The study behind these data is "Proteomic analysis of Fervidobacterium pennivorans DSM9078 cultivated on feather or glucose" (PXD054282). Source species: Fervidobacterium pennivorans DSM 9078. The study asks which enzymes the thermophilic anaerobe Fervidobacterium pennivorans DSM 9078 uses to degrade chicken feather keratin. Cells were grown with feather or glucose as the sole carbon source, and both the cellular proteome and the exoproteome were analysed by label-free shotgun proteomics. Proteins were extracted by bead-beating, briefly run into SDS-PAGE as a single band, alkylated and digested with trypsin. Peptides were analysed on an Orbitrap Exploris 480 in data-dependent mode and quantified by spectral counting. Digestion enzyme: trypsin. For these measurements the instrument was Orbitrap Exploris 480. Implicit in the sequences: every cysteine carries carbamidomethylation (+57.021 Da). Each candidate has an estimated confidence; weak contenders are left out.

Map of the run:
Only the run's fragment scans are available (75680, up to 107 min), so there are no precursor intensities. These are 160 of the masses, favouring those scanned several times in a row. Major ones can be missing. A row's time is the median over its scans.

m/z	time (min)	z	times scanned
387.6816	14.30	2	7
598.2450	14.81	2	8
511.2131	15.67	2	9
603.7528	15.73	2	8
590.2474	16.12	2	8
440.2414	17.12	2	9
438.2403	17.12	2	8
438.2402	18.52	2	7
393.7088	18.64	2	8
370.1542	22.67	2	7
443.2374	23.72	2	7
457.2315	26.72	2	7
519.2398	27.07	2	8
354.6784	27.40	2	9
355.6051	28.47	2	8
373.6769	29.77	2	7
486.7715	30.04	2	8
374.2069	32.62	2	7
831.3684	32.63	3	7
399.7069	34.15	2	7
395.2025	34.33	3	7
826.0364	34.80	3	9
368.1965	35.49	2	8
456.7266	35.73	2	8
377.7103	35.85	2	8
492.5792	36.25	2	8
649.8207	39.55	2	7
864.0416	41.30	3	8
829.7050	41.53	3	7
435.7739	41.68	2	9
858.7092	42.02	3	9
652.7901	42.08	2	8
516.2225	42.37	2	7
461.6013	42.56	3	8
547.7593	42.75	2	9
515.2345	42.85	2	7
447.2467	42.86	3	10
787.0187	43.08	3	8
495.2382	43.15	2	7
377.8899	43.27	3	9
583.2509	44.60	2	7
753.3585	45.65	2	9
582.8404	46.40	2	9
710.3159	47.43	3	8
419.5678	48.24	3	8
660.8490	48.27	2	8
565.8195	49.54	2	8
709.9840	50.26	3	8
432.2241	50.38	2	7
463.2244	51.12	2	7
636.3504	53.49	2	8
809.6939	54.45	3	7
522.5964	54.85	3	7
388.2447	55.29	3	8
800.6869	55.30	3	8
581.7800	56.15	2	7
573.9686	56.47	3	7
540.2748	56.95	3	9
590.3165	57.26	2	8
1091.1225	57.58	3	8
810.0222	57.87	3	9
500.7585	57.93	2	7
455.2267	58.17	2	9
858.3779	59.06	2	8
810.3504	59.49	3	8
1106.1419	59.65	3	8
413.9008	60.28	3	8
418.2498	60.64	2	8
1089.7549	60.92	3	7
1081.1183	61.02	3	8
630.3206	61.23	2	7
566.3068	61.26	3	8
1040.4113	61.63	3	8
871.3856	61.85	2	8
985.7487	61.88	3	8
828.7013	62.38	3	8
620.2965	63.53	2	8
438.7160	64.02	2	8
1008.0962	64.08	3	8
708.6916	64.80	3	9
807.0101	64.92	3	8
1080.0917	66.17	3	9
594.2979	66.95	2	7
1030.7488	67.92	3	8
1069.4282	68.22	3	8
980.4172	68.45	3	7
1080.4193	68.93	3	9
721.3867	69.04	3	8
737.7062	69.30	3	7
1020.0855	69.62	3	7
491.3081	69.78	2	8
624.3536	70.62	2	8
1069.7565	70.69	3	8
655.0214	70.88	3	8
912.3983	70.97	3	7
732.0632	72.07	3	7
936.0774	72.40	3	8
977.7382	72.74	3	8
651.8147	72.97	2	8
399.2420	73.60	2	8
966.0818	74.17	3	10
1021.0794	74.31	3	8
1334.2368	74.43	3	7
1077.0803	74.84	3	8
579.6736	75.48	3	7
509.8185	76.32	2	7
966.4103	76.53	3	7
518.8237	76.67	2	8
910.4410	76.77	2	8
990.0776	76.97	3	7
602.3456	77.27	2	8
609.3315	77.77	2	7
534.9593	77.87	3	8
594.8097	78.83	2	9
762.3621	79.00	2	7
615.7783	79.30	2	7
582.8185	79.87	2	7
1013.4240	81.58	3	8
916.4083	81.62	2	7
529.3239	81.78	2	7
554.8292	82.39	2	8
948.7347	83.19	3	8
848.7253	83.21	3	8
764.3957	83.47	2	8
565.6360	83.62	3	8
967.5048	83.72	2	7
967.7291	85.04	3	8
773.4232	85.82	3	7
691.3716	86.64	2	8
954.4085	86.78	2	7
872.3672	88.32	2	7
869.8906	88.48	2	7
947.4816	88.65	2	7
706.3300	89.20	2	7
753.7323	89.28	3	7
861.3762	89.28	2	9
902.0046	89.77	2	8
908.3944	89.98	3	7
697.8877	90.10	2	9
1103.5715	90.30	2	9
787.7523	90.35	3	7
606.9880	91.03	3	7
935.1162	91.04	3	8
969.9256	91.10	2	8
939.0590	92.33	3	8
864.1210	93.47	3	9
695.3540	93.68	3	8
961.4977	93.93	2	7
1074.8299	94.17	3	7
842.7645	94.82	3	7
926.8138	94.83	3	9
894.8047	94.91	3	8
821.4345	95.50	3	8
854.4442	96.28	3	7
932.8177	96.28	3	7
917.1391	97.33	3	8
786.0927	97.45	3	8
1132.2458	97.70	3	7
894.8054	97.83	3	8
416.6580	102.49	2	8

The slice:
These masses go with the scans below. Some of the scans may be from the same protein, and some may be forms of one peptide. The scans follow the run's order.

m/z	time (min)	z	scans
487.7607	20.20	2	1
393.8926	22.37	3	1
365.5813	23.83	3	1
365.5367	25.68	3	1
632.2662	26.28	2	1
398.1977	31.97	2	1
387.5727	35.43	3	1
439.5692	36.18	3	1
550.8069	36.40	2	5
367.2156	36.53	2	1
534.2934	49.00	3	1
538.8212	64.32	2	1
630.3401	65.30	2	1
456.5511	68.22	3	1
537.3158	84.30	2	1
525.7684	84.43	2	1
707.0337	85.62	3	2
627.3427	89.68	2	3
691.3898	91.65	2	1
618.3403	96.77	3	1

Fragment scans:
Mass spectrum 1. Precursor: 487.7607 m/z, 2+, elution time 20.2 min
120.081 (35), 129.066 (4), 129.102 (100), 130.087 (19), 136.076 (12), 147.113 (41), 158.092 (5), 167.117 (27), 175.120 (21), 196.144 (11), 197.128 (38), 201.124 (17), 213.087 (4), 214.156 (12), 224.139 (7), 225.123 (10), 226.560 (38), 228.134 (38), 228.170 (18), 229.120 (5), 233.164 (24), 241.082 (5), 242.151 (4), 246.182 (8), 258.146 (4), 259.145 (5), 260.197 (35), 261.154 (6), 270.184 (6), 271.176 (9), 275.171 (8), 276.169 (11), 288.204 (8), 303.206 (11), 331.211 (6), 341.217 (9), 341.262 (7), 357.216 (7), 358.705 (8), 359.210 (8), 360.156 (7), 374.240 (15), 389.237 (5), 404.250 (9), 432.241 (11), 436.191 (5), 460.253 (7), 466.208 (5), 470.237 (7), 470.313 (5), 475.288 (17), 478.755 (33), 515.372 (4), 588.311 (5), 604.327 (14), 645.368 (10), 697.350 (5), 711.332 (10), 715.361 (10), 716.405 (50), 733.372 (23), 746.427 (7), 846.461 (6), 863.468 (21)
Putative IDs:
1) QLEEATGVK, very strong, 99%
Annotated peaks:
m/z 129.102: y1-H2O+
m/z 130.087: y1-NH3+
m/z 147.113: y1+
m/z 214.156: a2+
m/z 224.139: b2-H2O+
m/z 225.123: b2-NH3+
m/z 228.170: y2-H2O+
m/z 242.151: b2+
m/z 246.182: y2+
m/z 258.146: int(TGV)
m/z 303.206: y3+
m/z 404.250: y4+
m/z 475.288: y5+
m/z 478.755: prec-H2O++
m/z 604.327: y6+
m/z 711.332: b7-H2O+
m/z 715.361: y7-H2O+
m/z 733.372: y7+
m/z 846.461: y8+

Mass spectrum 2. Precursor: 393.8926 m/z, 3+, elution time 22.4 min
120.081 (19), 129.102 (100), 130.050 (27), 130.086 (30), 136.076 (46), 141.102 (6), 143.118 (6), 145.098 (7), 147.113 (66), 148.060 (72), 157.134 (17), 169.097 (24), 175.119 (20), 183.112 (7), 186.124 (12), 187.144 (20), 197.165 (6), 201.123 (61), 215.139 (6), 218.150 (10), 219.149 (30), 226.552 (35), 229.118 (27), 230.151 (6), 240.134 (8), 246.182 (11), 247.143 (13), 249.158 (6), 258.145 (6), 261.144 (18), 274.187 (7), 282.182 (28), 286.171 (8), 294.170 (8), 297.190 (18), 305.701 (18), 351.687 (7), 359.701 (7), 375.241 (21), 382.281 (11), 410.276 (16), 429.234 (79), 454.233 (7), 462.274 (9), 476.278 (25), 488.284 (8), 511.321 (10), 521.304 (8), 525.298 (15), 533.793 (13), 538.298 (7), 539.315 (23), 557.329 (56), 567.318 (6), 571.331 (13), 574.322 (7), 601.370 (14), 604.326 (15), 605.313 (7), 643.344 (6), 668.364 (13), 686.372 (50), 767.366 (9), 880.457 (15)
Putative IDs:
1) IDHRPVPFAK, very strong, 99%
Annotated peaks:
m/z 120.081: imm(F)
m/z 129.102: y1-H2O+
m/z 130.086: y1-NH3+
m/z 147.113: y1+
m/z 183.112: y3++
m/z 201.123: a2+
m/z 218.150: y2+
m/z 229.118: b2+
m/z 359.701: b6++
m/z 462.274: y4+
m/z 476.278: y8++
m/z 533.793: y9++

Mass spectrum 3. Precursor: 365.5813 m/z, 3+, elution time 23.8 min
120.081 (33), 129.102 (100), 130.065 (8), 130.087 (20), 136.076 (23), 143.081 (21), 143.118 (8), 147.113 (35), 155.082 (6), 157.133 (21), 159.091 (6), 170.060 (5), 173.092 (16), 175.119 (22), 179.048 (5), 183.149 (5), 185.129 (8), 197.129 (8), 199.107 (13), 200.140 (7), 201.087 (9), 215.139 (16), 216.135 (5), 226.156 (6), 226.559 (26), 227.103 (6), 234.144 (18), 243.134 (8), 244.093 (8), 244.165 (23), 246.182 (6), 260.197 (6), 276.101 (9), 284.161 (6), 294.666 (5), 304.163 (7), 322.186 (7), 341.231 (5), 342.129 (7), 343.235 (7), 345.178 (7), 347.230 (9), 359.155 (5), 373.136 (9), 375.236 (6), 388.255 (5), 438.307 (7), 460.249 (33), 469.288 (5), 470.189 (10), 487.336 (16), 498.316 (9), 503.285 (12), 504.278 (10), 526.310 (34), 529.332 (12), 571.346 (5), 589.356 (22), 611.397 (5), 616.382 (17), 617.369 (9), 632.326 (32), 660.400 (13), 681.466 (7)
Putative IDs:
1) ALKTPLKVPK, strong, 90%
Annotated peaks:
m/z 129.102: y1-H2O+
m/z 130.087: y1-NH3+
m/z 147.113: y1+
m/z 157.133: a2+
m/z 185.129: b2+
m/z 226.156: y2-H2O+
m/z 244.165: y2+
m/z 341.231: y6++
m/z 343.235: y3+
m/z 681.466: y6+

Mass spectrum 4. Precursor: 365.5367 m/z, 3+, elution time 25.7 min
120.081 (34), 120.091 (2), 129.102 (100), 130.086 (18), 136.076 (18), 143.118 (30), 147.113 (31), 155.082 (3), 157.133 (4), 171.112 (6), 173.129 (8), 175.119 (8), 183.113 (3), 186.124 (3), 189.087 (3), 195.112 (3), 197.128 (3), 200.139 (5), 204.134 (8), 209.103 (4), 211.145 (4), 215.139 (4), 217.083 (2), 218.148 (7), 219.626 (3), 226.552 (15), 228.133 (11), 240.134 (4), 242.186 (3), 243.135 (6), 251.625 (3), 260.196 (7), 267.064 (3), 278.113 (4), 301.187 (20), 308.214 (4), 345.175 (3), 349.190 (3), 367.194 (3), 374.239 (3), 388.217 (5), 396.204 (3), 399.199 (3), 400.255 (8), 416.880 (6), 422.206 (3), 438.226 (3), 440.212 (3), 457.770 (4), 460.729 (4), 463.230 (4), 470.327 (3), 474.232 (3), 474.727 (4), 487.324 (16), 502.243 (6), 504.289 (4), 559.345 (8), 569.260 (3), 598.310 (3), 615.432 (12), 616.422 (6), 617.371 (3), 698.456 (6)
Putative IDs: no confident match

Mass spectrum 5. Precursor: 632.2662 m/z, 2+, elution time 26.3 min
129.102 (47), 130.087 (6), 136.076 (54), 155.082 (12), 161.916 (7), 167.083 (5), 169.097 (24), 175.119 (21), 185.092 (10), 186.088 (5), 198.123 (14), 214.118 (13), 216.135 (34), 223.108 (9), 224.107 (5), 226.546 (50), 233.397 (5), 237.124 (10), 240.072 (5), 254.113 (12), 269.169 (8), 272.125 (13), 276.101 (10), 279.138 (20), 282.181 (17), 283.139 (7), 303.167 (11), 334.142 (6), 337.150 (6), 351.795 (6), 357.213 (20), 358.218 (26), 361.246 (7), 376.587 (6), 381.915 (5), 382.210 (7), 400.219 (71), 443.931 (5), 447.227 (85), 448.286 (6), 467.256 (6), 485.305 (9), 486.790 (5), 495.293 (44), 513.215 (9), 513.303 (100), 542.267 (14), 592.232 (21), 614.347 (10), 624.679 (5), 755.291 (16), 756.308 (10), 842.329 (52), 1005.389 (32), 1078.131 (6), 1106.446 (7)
Putative IDs: unidentified

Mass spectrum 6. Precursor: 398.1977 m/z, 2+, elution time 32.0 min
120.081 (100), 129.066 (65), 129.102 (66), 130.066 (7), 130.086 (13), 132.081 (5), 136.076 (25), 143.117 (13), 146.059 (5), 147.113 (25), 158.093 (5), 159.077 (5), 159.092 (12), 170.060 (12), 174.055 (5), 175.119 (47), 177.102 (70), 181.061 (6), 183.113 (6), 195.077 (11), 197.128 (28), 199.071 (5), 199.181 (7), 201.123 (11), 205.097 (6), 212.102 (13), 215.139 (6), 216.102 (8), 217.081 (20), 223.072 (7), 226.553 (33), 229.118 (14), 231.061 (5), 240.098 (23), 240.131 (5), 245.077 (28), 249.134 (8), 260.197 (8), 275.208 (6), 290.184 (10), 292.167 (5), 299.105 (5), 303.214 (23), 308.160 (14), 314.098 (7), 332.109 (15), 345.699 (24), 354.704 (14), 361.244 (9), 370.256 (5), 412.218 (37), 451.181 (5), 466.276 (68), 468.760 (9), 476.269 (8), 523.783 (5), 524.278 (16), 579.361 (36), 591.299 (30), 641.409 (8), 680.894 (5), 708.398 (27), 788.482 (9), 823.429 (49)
Putative IDs:
1) GFDDTIK, very strong, 98%
Annotated peaks:
m/z 120.081: imm(F)
m/z 129.102: y1-H2O+
m/z 130.086: y1-NH3+
m/z 147.113: y1+
m/z 177.102: a2+
m/z 205.097: b2+
m/z 260.197: y2+
m/z 314.098: int(DDT-H2O)
m/z 332.109: int(DDT)
m/z 361.244: y3+
m/z 476.269: y4+
m/z 591.299: y5+
Another precursor seems to contribute: EQIDEIYKR/3 at m/z 398.54, with y1+ 175.119, y2+ 303.214, y3+ 466.276, y4+ 579.361, y5+ 708.398, y6+ 823.429

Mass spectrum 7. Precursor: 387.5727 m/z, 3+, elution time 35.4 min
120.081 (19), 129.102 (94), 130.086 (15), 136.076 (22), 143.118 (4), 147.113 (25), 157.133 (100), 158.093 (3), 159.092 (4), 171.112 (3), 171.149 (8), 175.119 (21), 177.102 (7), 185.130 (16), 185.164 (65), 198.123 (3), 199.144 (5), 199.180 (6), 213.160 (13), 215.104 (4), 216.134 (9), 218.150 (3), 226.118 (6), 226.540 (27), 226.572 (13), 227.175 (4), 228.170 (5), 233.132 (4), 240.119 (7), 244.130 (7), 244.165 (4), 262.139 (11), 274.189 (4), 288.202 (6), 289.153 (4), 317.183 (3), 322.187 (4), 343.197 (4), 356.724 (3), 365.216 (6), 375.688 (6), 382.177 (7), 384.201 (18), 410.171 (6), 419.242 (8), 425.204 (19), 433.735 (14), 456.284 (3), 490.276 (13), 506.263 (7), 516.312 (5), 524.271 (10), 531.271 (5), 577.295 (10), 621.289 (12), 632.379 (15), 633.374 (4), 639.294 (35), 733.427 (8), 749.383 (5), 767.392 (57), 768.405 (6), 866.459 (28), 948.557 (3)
Putative IDs:
1) VISKTPGLFAK, strong, 85%
Annotated peaks:
m/z 120.081: imm(F)
m/z 129.102: y1-H2O+
m/z 130.086: y1-NH3+
m/z 147.113: y1+
m/z 185.164: a2+
m/z 213.160: b2+
m/z 218.150: y2+
m/z 365.216: y3+
m/z 632.379: y6+
m/z 733.427: y7+
m/z 948.557: y9+
Another precursor seems to contribute: AIIVKDVYDK/3 at m/z 388.56, with b2+ 185.130, y2+ 262.139, y3+ 425.204, y4+ 524.271, y6+ 767.392, y7+ 866.459

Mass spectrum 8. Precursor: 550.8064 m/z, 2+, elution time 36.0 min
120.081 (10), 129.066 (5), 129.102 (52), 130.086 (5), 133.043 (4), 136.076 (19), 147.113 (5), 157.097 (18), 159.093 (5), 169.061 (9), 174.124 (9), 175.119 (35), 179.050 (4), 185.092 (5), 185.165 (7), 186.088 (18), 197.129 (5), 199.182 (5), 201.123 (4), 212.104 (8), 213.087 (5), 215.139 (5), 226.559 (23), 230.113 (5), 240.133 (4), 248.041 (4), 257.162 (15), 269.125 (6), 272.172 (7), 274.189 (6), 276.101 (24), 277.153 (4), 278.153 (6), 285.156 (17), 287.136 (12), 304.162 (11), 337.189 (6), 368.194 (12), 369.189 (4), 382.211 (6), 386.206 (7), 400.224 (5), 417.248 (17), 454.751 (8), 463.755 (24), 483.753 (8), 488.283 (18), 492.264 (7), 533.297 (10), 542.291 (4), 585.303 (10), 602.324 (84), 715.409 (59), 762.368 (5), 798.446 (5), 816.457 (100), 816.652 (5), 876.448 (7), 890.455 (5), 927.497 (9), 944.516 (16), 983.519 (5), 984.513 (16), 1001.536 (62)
Putative IDs:
1) VGQTINALER, very strong, 99%
Annotated peaks:
m/z 129.102: a2+
m/z 157.097: b2+
m/z 175.119: y1+
m/z 186.088: int(GQ)
m/z 197.129: int(TI-H2O)
m/z 212.104: int(QT-H2O)
m/z 215.139: int(TI)
m/z 230.113: int(QT)
m/z 257.162: a3+
m/z 285.156: b3+
m/z 287.136: y2-NH3+
m/z 304.162: y2+
m/z 368.194: b4-H2O+
m/z 386.206: b4+
m/z 417.248: y3+
m/z 463.755: y8-H2O++
m/z 488.283: y4+
m/z 492.264: y9-H2O++
m/z 542.291: prec-NH3++
m/z 585.303: y5-NH3+
m/z 602.324: y5+
m/z 715.409: y6+
m/z 798.446: y7-H2O+
m/z 816.457: y7+
m/z 927.497: y8-NH3+
m/z 944.516: y8+
m/z 983.519: y9-H2O+
m/z 984.513: y9-NH3+
m/z 1001.536: y9+

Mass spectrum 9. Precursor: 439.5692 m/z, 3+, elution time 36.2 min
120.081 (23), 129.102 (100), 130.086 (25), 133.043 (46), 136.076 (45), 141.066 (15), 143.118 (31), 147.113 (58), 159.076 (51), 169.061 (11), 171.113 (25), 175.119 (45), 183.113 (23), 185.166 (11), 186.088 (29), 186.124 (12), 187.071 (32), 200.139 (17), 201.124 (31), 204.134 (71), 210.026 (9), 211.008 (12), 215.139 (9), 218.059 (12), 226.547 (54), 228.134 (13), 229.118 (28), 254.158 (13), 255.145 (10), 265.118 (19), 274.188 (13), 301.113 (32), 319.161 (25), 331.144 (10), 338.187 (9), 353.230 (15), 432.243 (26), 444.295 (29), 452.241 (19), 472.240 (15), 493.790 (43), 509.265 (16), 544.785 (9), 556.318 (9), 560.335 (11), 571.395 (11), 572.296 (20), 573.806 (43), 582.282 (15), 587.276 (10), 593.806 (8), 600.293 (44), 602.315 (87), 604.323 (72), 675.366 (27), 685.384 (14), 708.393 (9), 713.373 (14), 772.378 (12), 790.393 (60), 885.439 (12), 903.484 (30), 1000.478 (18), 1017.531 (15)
Putative IDs:
1) RPVCSICGIVR, very strong, 99%
Annotated peaks:
m/z 133.043: imm(C(cam))
m/z 175.119: y1+
m/z 254.158: b2+
m/z 274.188: y2+
m/z 353.230: b3+
m/z 444.295: y4+
m/z 572.296: y10-NH3++
m/z 582.282: b5-H2O+
m/z 600.293: b5+
m/z 604.323: y5+
m/z 685.384: a6+
m/z 713.373: b6+
Another precursor seems to contribute: IDANLDDKIDGK/3 at m/z 439.56, with y1+ 147.113, y2+ 204.134, b2+ 229.118, y3+ 319.161, y4+ 432.243, y6+ 675.366, y7+ 790.393, y8+ 903.484

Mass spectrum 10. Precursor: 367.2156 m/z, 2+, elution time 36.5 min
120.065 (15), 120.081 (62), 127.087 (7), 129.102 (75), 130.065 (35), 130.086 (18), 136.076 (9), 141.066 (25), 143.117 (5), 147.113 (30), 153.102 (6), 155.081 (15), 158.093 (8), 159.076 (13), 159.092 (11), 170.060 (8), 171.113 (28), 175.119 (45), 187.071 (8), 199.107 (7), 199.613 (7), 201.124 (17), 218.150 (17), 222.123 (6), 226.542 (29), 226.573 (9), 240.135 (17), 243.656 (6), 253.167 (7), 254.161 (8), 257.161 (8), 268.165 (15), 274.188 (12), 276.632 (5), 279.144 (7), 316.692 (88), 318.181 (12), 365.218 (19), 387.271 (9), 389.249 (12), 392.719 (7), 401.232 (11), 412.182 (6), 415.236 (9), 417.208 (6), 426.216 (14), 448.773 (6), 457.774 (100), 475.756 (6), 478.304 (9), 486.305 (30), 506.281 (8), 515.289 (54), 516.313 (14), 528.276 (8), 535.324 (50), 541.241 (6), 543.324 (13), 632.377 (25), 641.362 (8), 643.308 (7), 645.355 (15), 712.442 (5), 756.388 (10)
Relative to scan 7, this peptide measures about 427.28 Da lighter. Recurring here: that scan's y1+, y2+, y3+ and y6+.
Putative IDs:
1) TPGLFAK, very strong, 99%
Annotated peaks:
m/z 120.081: imm(F)
m/z 129.102: y1-H2O+
m/z 130.086: y1-NH3+
m/z 147.113: y1+
m/z 171.113: a2+
m/z 199.107: b2+
m/z 201.124: y2-NH3+
m/z 218.150: y2+
m/z 268.165: y5++
m/z 316.692: y6++
m/z 318.181: int(GLF)
m/z 365.218: y3+
m/z 415.236: int(PGLF)
m/z 478.304: y4+
m/z 535.324: y5+
m/z 632.377: y6+

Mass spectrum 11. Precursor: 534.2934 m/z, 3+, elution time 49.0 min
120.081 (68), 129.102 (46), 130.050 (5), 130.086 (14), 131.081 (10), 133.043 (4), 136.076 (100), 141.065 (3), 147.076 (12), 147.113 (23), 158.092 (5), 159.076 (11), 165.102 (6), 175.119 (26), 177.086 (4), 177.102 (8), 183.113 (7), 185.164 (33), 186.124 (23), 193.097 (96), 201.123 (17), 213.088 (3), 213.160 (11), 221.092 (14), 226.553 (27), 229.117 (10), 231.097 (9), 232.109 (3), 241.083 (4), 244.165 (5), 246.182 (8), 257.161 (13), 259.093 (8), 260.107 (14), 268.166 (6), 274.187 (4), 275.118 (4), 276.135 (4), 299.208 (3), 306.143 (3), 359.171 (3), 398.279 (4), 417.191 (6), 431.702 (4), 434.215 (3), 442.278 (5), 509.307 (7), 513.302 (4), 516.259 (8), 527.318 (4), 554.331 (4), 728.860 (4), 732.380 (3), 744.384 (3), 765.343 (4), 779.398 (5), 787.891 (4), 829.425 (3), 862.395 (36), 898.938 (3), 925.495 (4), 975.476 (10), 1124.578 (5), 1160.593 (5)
Putative IDs:
1) IVEVGKLPEDCTLK, very strong, 99%
Annotated peaks:
m/z 129.102: y1-H2O+
m/z 130.086: y1-NH3+
m/z 133.043: imm(C(cam))
m/z 147.113: y1+
m/z 185.164: a2+
m/z 213.160: b2+
m/z 431.702: y7++
m/z 744.384: y13++
m/z 765.343: y6+
m/z 862.395: y7+
m/z 975.476: y8+
m/z 1160.593: y10+

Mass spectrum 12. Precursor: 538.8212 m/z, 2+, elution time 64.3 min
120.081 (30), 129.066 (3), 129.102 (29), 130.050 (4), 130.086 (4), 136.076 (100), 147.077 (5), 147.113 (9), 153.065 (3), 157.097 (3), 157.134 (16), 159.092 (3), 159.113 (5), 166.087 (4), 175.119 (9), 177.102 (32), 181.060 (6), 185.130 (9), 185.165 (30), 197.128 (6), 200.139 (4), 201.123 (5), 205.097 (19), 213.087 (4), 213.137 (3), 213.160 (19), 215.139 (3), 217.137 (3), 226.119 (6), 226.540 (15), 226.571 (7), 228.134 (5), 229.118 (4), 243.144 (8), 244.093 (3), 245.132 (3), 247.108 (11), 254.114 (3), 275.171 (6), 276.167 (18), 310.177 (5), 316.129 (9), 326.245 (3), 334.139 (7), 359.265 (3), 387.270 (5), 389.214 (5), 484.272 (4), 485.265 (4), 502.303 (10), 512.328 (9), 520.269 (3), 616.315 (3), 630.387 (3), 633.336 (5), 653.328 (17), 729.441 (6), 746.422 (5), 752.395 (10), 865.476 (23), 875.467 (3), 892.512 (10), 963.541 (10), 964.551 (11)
Putative IDs:
1) IAYEQLLVK, very strong, 99%
Annotated peaks:
m/z 129.102: y1-H2O+
m/z 130.086: y1-NH3+
m/z 136.076: imm(Y)
m/z 147.113: y1+
m/z 157.134: a2+
m/z 185.130: b2+
m/z 359.265: y3+
m/z 729.441: y6+
m/z 892.512: y7+
m/z 963.541: y8+
Another precursor seems to contribute: IVLVYVDTR/2 at m/z 539.32, with y1+ 175.119, b2+ 213.160, y2+ 276.167, b3+ 326.245, y5+ 653.328, y6+ 752.395, y7+ 865.476, y8+ 964.551

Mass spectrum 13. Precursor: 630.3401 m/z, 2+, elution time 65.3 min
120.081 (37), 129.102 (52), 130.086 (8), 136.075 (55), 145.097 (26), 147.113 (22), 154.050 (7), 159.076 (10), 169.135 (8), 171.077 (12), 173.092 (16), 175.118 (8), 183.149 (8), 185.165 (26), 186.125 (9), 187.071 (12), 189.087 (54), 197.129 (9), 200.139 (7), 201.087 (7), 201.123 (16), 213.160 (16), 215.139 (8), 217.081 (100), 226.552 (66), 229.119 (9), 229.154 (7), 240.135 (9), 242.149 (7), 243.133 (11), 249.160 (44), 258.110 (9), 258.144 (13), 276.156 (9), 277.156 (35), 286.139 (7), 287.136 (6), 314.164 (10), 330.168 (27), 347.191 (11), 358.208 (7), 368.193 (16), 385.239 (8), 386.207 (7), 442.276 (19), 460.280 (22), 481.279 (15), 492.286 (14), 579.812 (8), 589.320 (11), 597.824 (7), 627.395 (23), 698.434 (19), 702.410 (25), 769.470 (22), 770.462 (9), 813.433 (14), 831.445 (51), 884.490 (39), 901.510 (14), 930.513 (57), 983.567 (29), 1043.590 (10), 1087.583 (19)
Putative IDs:
1) SEIVELELAEK, very strong, 99%
Annotated peaks:
m/z 129.102: y1-H2O+
m/z 130.086: y1-NH3+
m/z 147.113: y1+
m/z 189.087: a2+
m/z 217.081: b2+
m/z 258.144: y2-H2O+
m/z 276.156: y2+
m/z 330.168: b3+
m/z 347.191: y3+
m/z 460.280: y4+
m/z 589.320: y5+
m/z 702.410: y6+
m/z 813.433: y7-H2O+
m/z 831.445: y7+
m/z 930.513: y8+
m/z 1043.590: y9+

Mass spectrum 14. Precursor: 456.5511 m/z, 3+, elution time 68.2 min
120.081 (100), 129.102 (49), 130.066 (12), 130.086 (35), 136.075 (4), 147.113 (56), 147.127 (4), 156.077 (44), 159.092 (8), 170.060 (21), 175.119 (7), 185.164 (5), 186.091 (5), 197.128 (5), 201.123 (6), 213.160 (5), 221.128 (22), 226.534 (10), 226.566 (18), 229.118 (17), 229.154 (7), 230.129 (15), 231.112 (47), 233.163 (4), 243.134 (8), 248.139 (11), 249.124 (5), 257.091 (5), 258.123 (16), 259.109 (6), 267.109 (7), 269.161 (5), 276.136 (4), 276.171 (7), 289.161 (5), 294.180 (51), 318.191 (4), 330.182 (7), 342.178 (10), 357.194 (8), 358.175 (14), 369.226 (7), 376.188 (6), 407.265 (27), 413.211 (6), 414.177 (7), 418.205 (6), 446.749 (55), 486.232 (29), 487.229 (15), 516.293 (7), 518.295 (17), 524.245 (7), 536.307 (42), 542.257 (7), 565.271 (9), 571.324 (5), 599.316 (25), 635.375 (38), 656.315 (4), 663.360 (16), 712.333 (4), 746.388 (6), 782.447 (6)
Putative IDs:
1) EHFIEFFENR, very strong, 98%
Annotated peaks:
m/z 120.081: imm(F)
m/z 175.119: y1+
m/z 267.109: b2+
m/z 289.161: y2+
m/z 414.177: b3+
m/z 418.205: y3+
m/z 565.271: y4+
m/z 712.333: y5+
Another precursor seems to contribute: QFVELFK/2 at m/z 455.76, with y1+ 147.113, b2+ 276.136, y2+ 294.180, y3+ 407.265, y4+ 536.307, y5+ 635.375, y6+ 782.447

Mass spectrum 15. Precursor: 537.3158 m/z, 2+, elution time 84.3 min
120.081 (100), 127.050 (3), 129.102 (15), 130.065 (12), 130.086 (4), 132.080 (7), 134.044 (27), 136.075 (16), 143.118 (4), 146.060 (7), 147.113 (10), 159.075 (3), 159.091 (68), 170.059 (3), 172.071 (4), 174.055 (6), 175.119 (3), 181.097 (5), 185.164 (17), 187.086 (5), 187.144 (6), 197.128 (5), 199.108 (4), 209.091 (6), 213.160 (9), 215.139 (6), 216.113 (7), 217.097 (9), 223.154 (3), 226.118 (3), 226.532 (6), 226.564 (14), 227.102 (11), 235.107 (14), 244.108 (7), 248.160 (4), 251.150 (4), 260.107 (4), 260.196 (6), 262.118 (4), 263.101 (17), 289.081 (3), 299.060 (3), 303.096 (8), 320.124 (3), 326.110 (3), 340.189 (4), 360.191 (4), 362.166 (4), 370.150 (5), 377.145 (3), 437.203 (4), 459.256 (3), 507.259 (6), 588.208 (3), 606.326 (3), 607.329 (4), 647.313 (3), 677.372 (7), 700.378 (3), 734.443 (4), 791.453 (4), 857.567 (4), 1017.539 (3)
Putative IDs:
1) EPIDVFLIK, strong, 90%
Annotated peaks:
m/z 120.081: imm(F)
m/z 129.102: y1-H2O+
m/z 130.086: y1-NH3+
m/z 147.113: y1+
m/z 199.108: a2+
m/z 209.091: b2-H2O+
m/z 227.102: b2+
m/z 260.196: y2+
m/z 340.189: b3+
m/z 437.203: b4-H2O+
m/z 734.443: y6+

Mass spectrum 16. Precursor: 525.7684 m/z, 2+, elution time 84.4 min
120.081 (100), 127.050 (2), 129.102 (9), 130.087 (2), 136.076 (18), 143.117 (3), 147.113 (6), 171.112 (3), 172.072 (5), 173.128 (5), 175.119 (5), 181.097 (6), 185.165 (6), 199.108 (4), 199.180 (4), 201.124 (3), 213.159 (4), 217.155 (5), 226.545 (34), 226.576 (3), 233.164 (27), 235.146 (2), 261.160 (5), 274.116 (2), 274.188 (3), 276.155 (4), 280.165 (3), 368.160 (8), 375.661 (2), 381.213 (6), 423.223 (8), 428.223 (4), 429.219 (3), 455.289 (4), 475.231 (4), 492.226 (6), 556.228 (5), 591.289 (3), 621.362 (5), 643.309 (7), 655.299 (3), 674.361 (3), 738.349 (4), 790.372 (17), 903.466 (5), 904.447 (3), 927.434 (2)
Putative IDs:
1) FLFGYFEK, very strong, 99%
Annotated peaks:
m/z 120.081: imm(F)
m/z 129.102: y1-H2O+
m/z 130.087: y1-NH3+
m/z 136.076: imm(Y)
m/z 147.113: y1+
m/z 233.164: a2+
m/z 261.160: b2+
m/z 276.155: y2+
m/z 368.160: int(FGY)
m/z 423.223: y3+
m/z 643.309: y5+
m/z 790.372: y6+
m/z 903.466: y7+

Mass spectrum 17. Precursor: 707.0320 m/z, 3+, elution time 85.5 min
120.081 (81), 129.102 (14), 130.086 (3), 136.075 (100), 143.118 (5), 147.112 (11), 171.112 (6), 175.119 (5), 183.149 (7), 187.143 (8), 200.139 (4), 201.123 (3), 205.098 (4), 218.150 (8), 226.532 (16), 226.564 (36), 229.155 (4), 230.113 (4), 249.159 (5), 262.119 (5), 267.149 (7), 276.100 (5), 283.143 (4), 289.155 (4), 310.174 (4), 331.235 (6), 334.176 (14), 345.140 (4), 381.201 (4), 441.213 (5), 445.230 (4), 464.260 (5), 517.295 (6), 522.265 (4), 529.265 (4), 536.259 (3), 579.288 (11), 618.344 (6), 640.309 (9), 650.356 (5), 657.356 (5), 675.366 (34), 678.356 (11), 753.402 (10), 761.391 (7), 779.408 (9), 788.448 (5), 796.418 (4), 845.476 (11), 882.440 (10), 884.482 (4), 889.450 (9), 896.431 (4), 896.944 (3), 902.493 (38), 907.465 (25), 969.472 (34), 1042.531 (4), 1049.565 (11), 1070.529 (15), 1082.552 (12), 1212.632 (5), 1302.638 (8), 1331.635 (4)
Putative IDs:
1) VNIHDVTQYFGGLGTGEIAK, very strong, 99%
Annotated peaks:
m/z 120.081: imm(F)
m/z 129.102: y1-H2O+
m/z 130.086: y1-NH3+
m/z 136.075: imm(Y)
m/z 143.118: int(GL-CO)
m/z 147.112: y1+
m/z 171.112: int(GL)
m/z 200.139: y2-H2O+
m/z 201.123: y2-NH3+
m/z 205.098: int(FG)
m/z 218.150: y2+
m/z 230.113: int(TQ)
m/z 262.119: int(FGG)
m/z 310.174: b3-NH3+
m/z 331.235: y3+
m/z 345.140: int(GTGE)
m/z 381.201: b7-H2O++
m/z 445.230: b8-H2O++
m/z 464.260: b4+
m/z 517.295: y5+
m/z 579.288: b5+
m/z 618.344: y6+
m/z 657.356: y7-H2O+
m/z 675.366: y7+
m/z 678.356: b6+
m/z 761.391: b7-H2O+
m/z 779.408: b7+
m/z 788.448: y8+
m/z 845.476: y9+
m/z 884.482: y10-H2O+
m/z 889.450: b8-H2O+
m/z 896.944: y17++
m/z 902.493: y10+
m/z 907.465: b8+
m/z 1042.531: a9+
m/z 1049.565: y11+
m/z 1070.529: b9+
m/z 1212.632: y12+
m/z 1331.635: b12+

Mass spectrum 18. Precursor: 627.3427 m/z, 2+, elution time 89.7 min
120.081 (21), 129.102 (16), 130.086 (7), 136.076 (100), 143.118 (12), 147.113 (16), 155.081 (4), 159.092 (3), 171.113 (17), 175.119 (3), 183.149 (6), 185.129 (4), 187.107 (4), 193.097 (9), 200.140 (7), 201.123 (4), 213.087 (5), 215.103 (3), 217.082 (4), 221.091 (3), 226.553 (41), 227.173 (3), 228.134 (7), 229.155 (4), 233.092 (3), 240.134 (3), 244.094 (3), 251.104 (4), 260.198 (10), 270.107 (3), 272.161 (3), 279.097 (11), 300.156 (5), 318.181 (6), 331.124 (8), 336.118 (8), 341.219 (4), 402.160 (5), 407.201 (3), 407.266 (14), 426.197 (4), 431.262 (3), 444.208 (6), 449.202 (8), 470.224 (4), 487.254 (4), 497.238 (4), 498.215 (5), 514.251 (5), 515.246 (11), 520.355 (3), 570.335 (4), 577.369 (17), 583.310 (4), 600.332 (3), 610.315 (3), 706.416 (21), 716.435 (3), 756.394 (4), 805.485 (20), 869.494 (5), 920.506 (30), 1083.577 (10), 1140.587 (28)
Putative IDs:
1) LGYDVEGLFLK, very strong, 99%
Annotated peaks:
m/z 120.081: imm(F)
m/z 129.102: y1-H2O+
m/z 130.086: y1-NH3+
m/z 136.076: imm(Y)
m/z 143.118: a2+
m/z 147.113: y1+
m/z 171.113: b2+
m/z 187.107: int(DV-CO)
m/z 193.097: int(GY-CO)
m/z 215.103: int(DV)
m/z 221.091: int(GY)
m/z 251.104: int(YD-CO)
m/z 260.198: y2+
m/z 279.097: int(YD)
m/z 300.156: int(EGL)
m/z 318.181: int(GLF)
m/z 336.118: int(GYD)
m/z 407.266: y3+
m/z 431.262: int(GLFL)
m/z 449.202: b4+
m/z 520.355: y4+
m/z 577.369: y5+
m/z 706.416: y6+
m/z 805.485: y7+
m/z 920.506: y8+
m/z 1083.577: y9+
m/z 1140.587: y10+

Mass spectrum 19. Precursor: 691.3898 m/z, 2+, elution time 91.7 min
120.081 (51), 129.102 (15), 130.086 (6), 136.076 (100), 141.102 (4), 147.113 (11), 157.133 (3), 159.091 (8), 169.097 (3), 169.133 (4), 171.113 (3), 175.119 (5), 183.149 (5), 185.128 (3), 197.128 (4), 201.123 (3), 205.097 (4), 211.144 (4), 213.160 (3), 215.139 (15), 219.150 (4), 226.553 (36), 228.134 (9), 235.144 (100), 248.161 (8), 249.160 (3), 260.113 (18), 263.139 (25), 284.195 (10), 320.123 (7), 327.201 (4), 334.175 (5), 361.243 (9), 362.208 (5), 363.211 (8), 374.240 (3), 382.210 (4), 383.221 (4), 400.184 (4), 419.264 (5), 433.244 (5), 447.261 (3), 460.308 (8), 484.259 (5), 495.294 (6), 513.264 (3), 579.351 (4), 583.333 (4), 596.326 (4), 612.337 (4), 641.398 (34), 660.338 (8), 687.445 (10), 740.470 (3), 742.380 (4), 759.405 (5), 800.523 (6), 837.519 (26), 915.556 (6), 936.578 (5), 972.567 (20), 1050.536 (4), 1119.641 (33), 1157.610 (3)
Putative IDs:
1) YVFGDINLVLTK, very strong, 99%
Annotated peaks:
m/z 120.081: imm(F)
m/z 129.102: y1-H2O+
m/z 130.086: y1-NH3+
m/z 136.076: imm(Y)
m/z 147.113: y1+
m/z 197.128: int(LT-H2O)
m/z 205.097: int(FG)
m/z 213.160: int(LV)
m/z 215.139: int(LT)
m/z 228.134: int(IN)
m/z 235.144: a2+
m/z 248.161: y2+
m/z 263.139: b2+
m/z 320.123: int(FGD)
m/z 327.201: int(NLV)
m/z 361.243: y3+
m/z 382.210: a3+
m/z 400.184: int(GDIN)
m/z 460.308: y4+
m/z 687.445: y6+
m/z 800.523: y7+
m/z 915.556: y8+
m/z 972.567: y9+
m/z 1119.641: y10+
Another precursor seems to contribute: LGIYVPVPGINIK/2 at m/z 691.92, with b2+ 171.113, b3+ 284.195, y3+ 374.240, b4+ 447.261, y6+ 641.398, y7+ 740.470, y8+ 837.519

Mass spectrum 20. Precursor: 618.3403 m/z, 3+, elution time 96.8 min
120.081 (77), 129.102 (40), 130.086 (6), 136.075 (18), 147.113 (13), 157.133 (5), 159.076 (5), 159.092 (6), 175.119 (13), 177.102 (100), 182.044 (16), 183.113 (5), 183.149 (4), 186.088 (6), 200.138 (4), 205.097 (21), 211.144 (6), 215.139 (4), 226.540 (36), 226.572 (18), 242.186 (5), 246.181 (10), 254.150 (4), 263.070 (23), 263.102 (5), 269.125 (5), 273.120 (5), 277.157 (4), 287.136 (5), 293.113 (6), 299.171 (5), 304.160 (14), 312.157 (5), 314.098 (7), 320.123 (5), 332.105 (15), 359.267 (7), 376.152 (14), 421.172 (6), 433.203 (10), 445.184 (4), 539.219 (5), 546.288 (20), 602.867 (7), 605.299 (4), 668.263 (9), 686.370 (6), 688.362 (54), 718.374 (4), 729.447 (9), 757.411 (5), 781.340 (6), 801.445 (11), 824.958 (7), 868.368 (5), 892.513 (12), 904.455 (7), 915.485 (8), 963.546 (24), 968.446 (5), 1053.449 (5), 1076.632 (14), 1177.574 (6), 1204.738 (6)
Compared with scan 12, this peptide measures about 776.37 Da heavier. Shared peaks include scan 12's y1+, y3+, y6+, y7+ and y8+.
Putative IDs:
1) GFDDTIKIAYEQLLVK, very strong, 99%
Annotated peaks:
m/z 120.081: imm(F)
m/z 129.102: y1-H2O+
m/z 130.086: y1-NH3+
m/z 136.075: imm(Y)
m/z 147.113: y1+
m/z 177.102: a2+
m/z 205.097: b2+
m/z 215.139: int(TI)
m/z 242.186: int(IK)
m/z 246.181: y2+
m/z 263.102: int(FD)
m/z 293.113: int(YE)
m/z 314.098: int(DDT-H2O)
m/z 320.123: b3+
m/z 332.105: int(DDT)
m/z 359.267: y3+
m/z 421.172: int(YEQ)
m/z 602.867: y10++
m/z 729.447: y6+
m/z 824.958: y14++
m/z 892.513: y7+
m/z 963.546: y8+
m/z 1076.632: y9+
m/z 1204.738: y10+
Another precursor seems to contribute: DM[Oxidation]LYELSANLAALEER/3 at m/z 618.64, with y1+ 175.119, b2+ 263.070, y2+ 304.160, b3+ 376.152, y3+ 433.203, b4+ 539.219, y4+ 546.288, b5+ 668.263, y6+ 688.362, b6+ 781.340, y7+ 801.445, b7+ 868.368, y8+ 915.485, b9+ 1053.449

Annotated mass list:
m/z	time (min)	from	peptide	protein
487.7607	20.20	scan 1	QLEEATGVK	TIGR00269 family protein (H9UCX7)
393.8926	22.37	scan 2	IDHRPVPFAK	Nucleic-acid-binding protein (Contains the HHH domain) (H9UAC3)
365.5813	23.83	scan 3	ALKTPLKVPK	DUF1722 domain-containing protein (H9UDV7)
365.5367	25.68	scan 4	no label	-
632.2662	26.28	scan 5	no label	-
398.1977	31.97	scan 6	GFDDTIK	DUF1722 domain-containing protein (H9UDV7)
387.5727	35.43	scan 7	VISKTPGLFAK	DUF1722 domain-containing protein (H9UDV7)
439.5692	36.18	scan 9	RPVCSICGIVR	TIGR00269 family protein (H9UCX7)
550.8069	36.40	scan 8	VGQTINALER	Nucleic-acid-binding protein (Contains the HHH domain) (H9UAC3)
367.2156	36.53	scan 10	TPGLFAK	DUF1722 domain-containing protein (H9UDV7)
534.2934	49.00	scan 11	IVEVGKLPEDCTLK	groES
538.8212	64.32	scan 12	IAYEQLLVK	DUF1722 domain-containing protein (H9UDV7)
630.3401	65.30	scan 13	SEIVELELAEK	Nucleic-acid-binding protein (Contains the HHH domain) (H9UAC3)
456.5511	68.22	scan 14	EHFIEFFENR	TIGR00269 family protein (H9UCX7)
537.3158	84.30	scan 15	EPIDVFLIK	DUF1722 domain-containing protein (H9UDV7)
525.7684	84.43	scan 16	FLFGYFEK	TIGR00269 family protein (H9UCX7)
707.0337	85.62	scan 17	VNIHDVTQYFGGLGTGEIAK	TIGR00269 family protein (H9UCX7)
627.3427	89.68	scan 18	LGYDVEGLFLK	TIGR00269 family protein (H9UCX7)
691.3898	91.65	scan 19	YVFGDINLVLTK	Nucleic-acid-binding protein (Contains the HHH domain) (H9UAC3)
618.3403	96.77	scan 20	GFDDTIKIAYEQLLVK	DUF1722 domain-containing protein (H9UDV7)

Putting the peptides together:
- Scans 1, 9, 14, 16, 17 and 18: 6 peptides of TIGR00269 family protein (Ferpe_1290, H9UCX7). These scans cover residues 24-33, 70-80, 94-122, 126-136 and 251-258 of its 303 residues.
- Scans 2, 8, 13 and 19: 4 peptides of Nucleic-acid-binding protein (Contains the HHH domain) (Ferpe_0325, H9UAC3). These scans cover residues 2-12, 142-163 and 262-271 of its 354 residues.
- Scans 3, 6, 7, 10, 12, 15 and 20: 7 peptides of DUF1722 domain-containing protein (Ferpe_1642, H9UDV7). These scans cover residues 57-65, 124-134 and 209-234 of its 316 residues.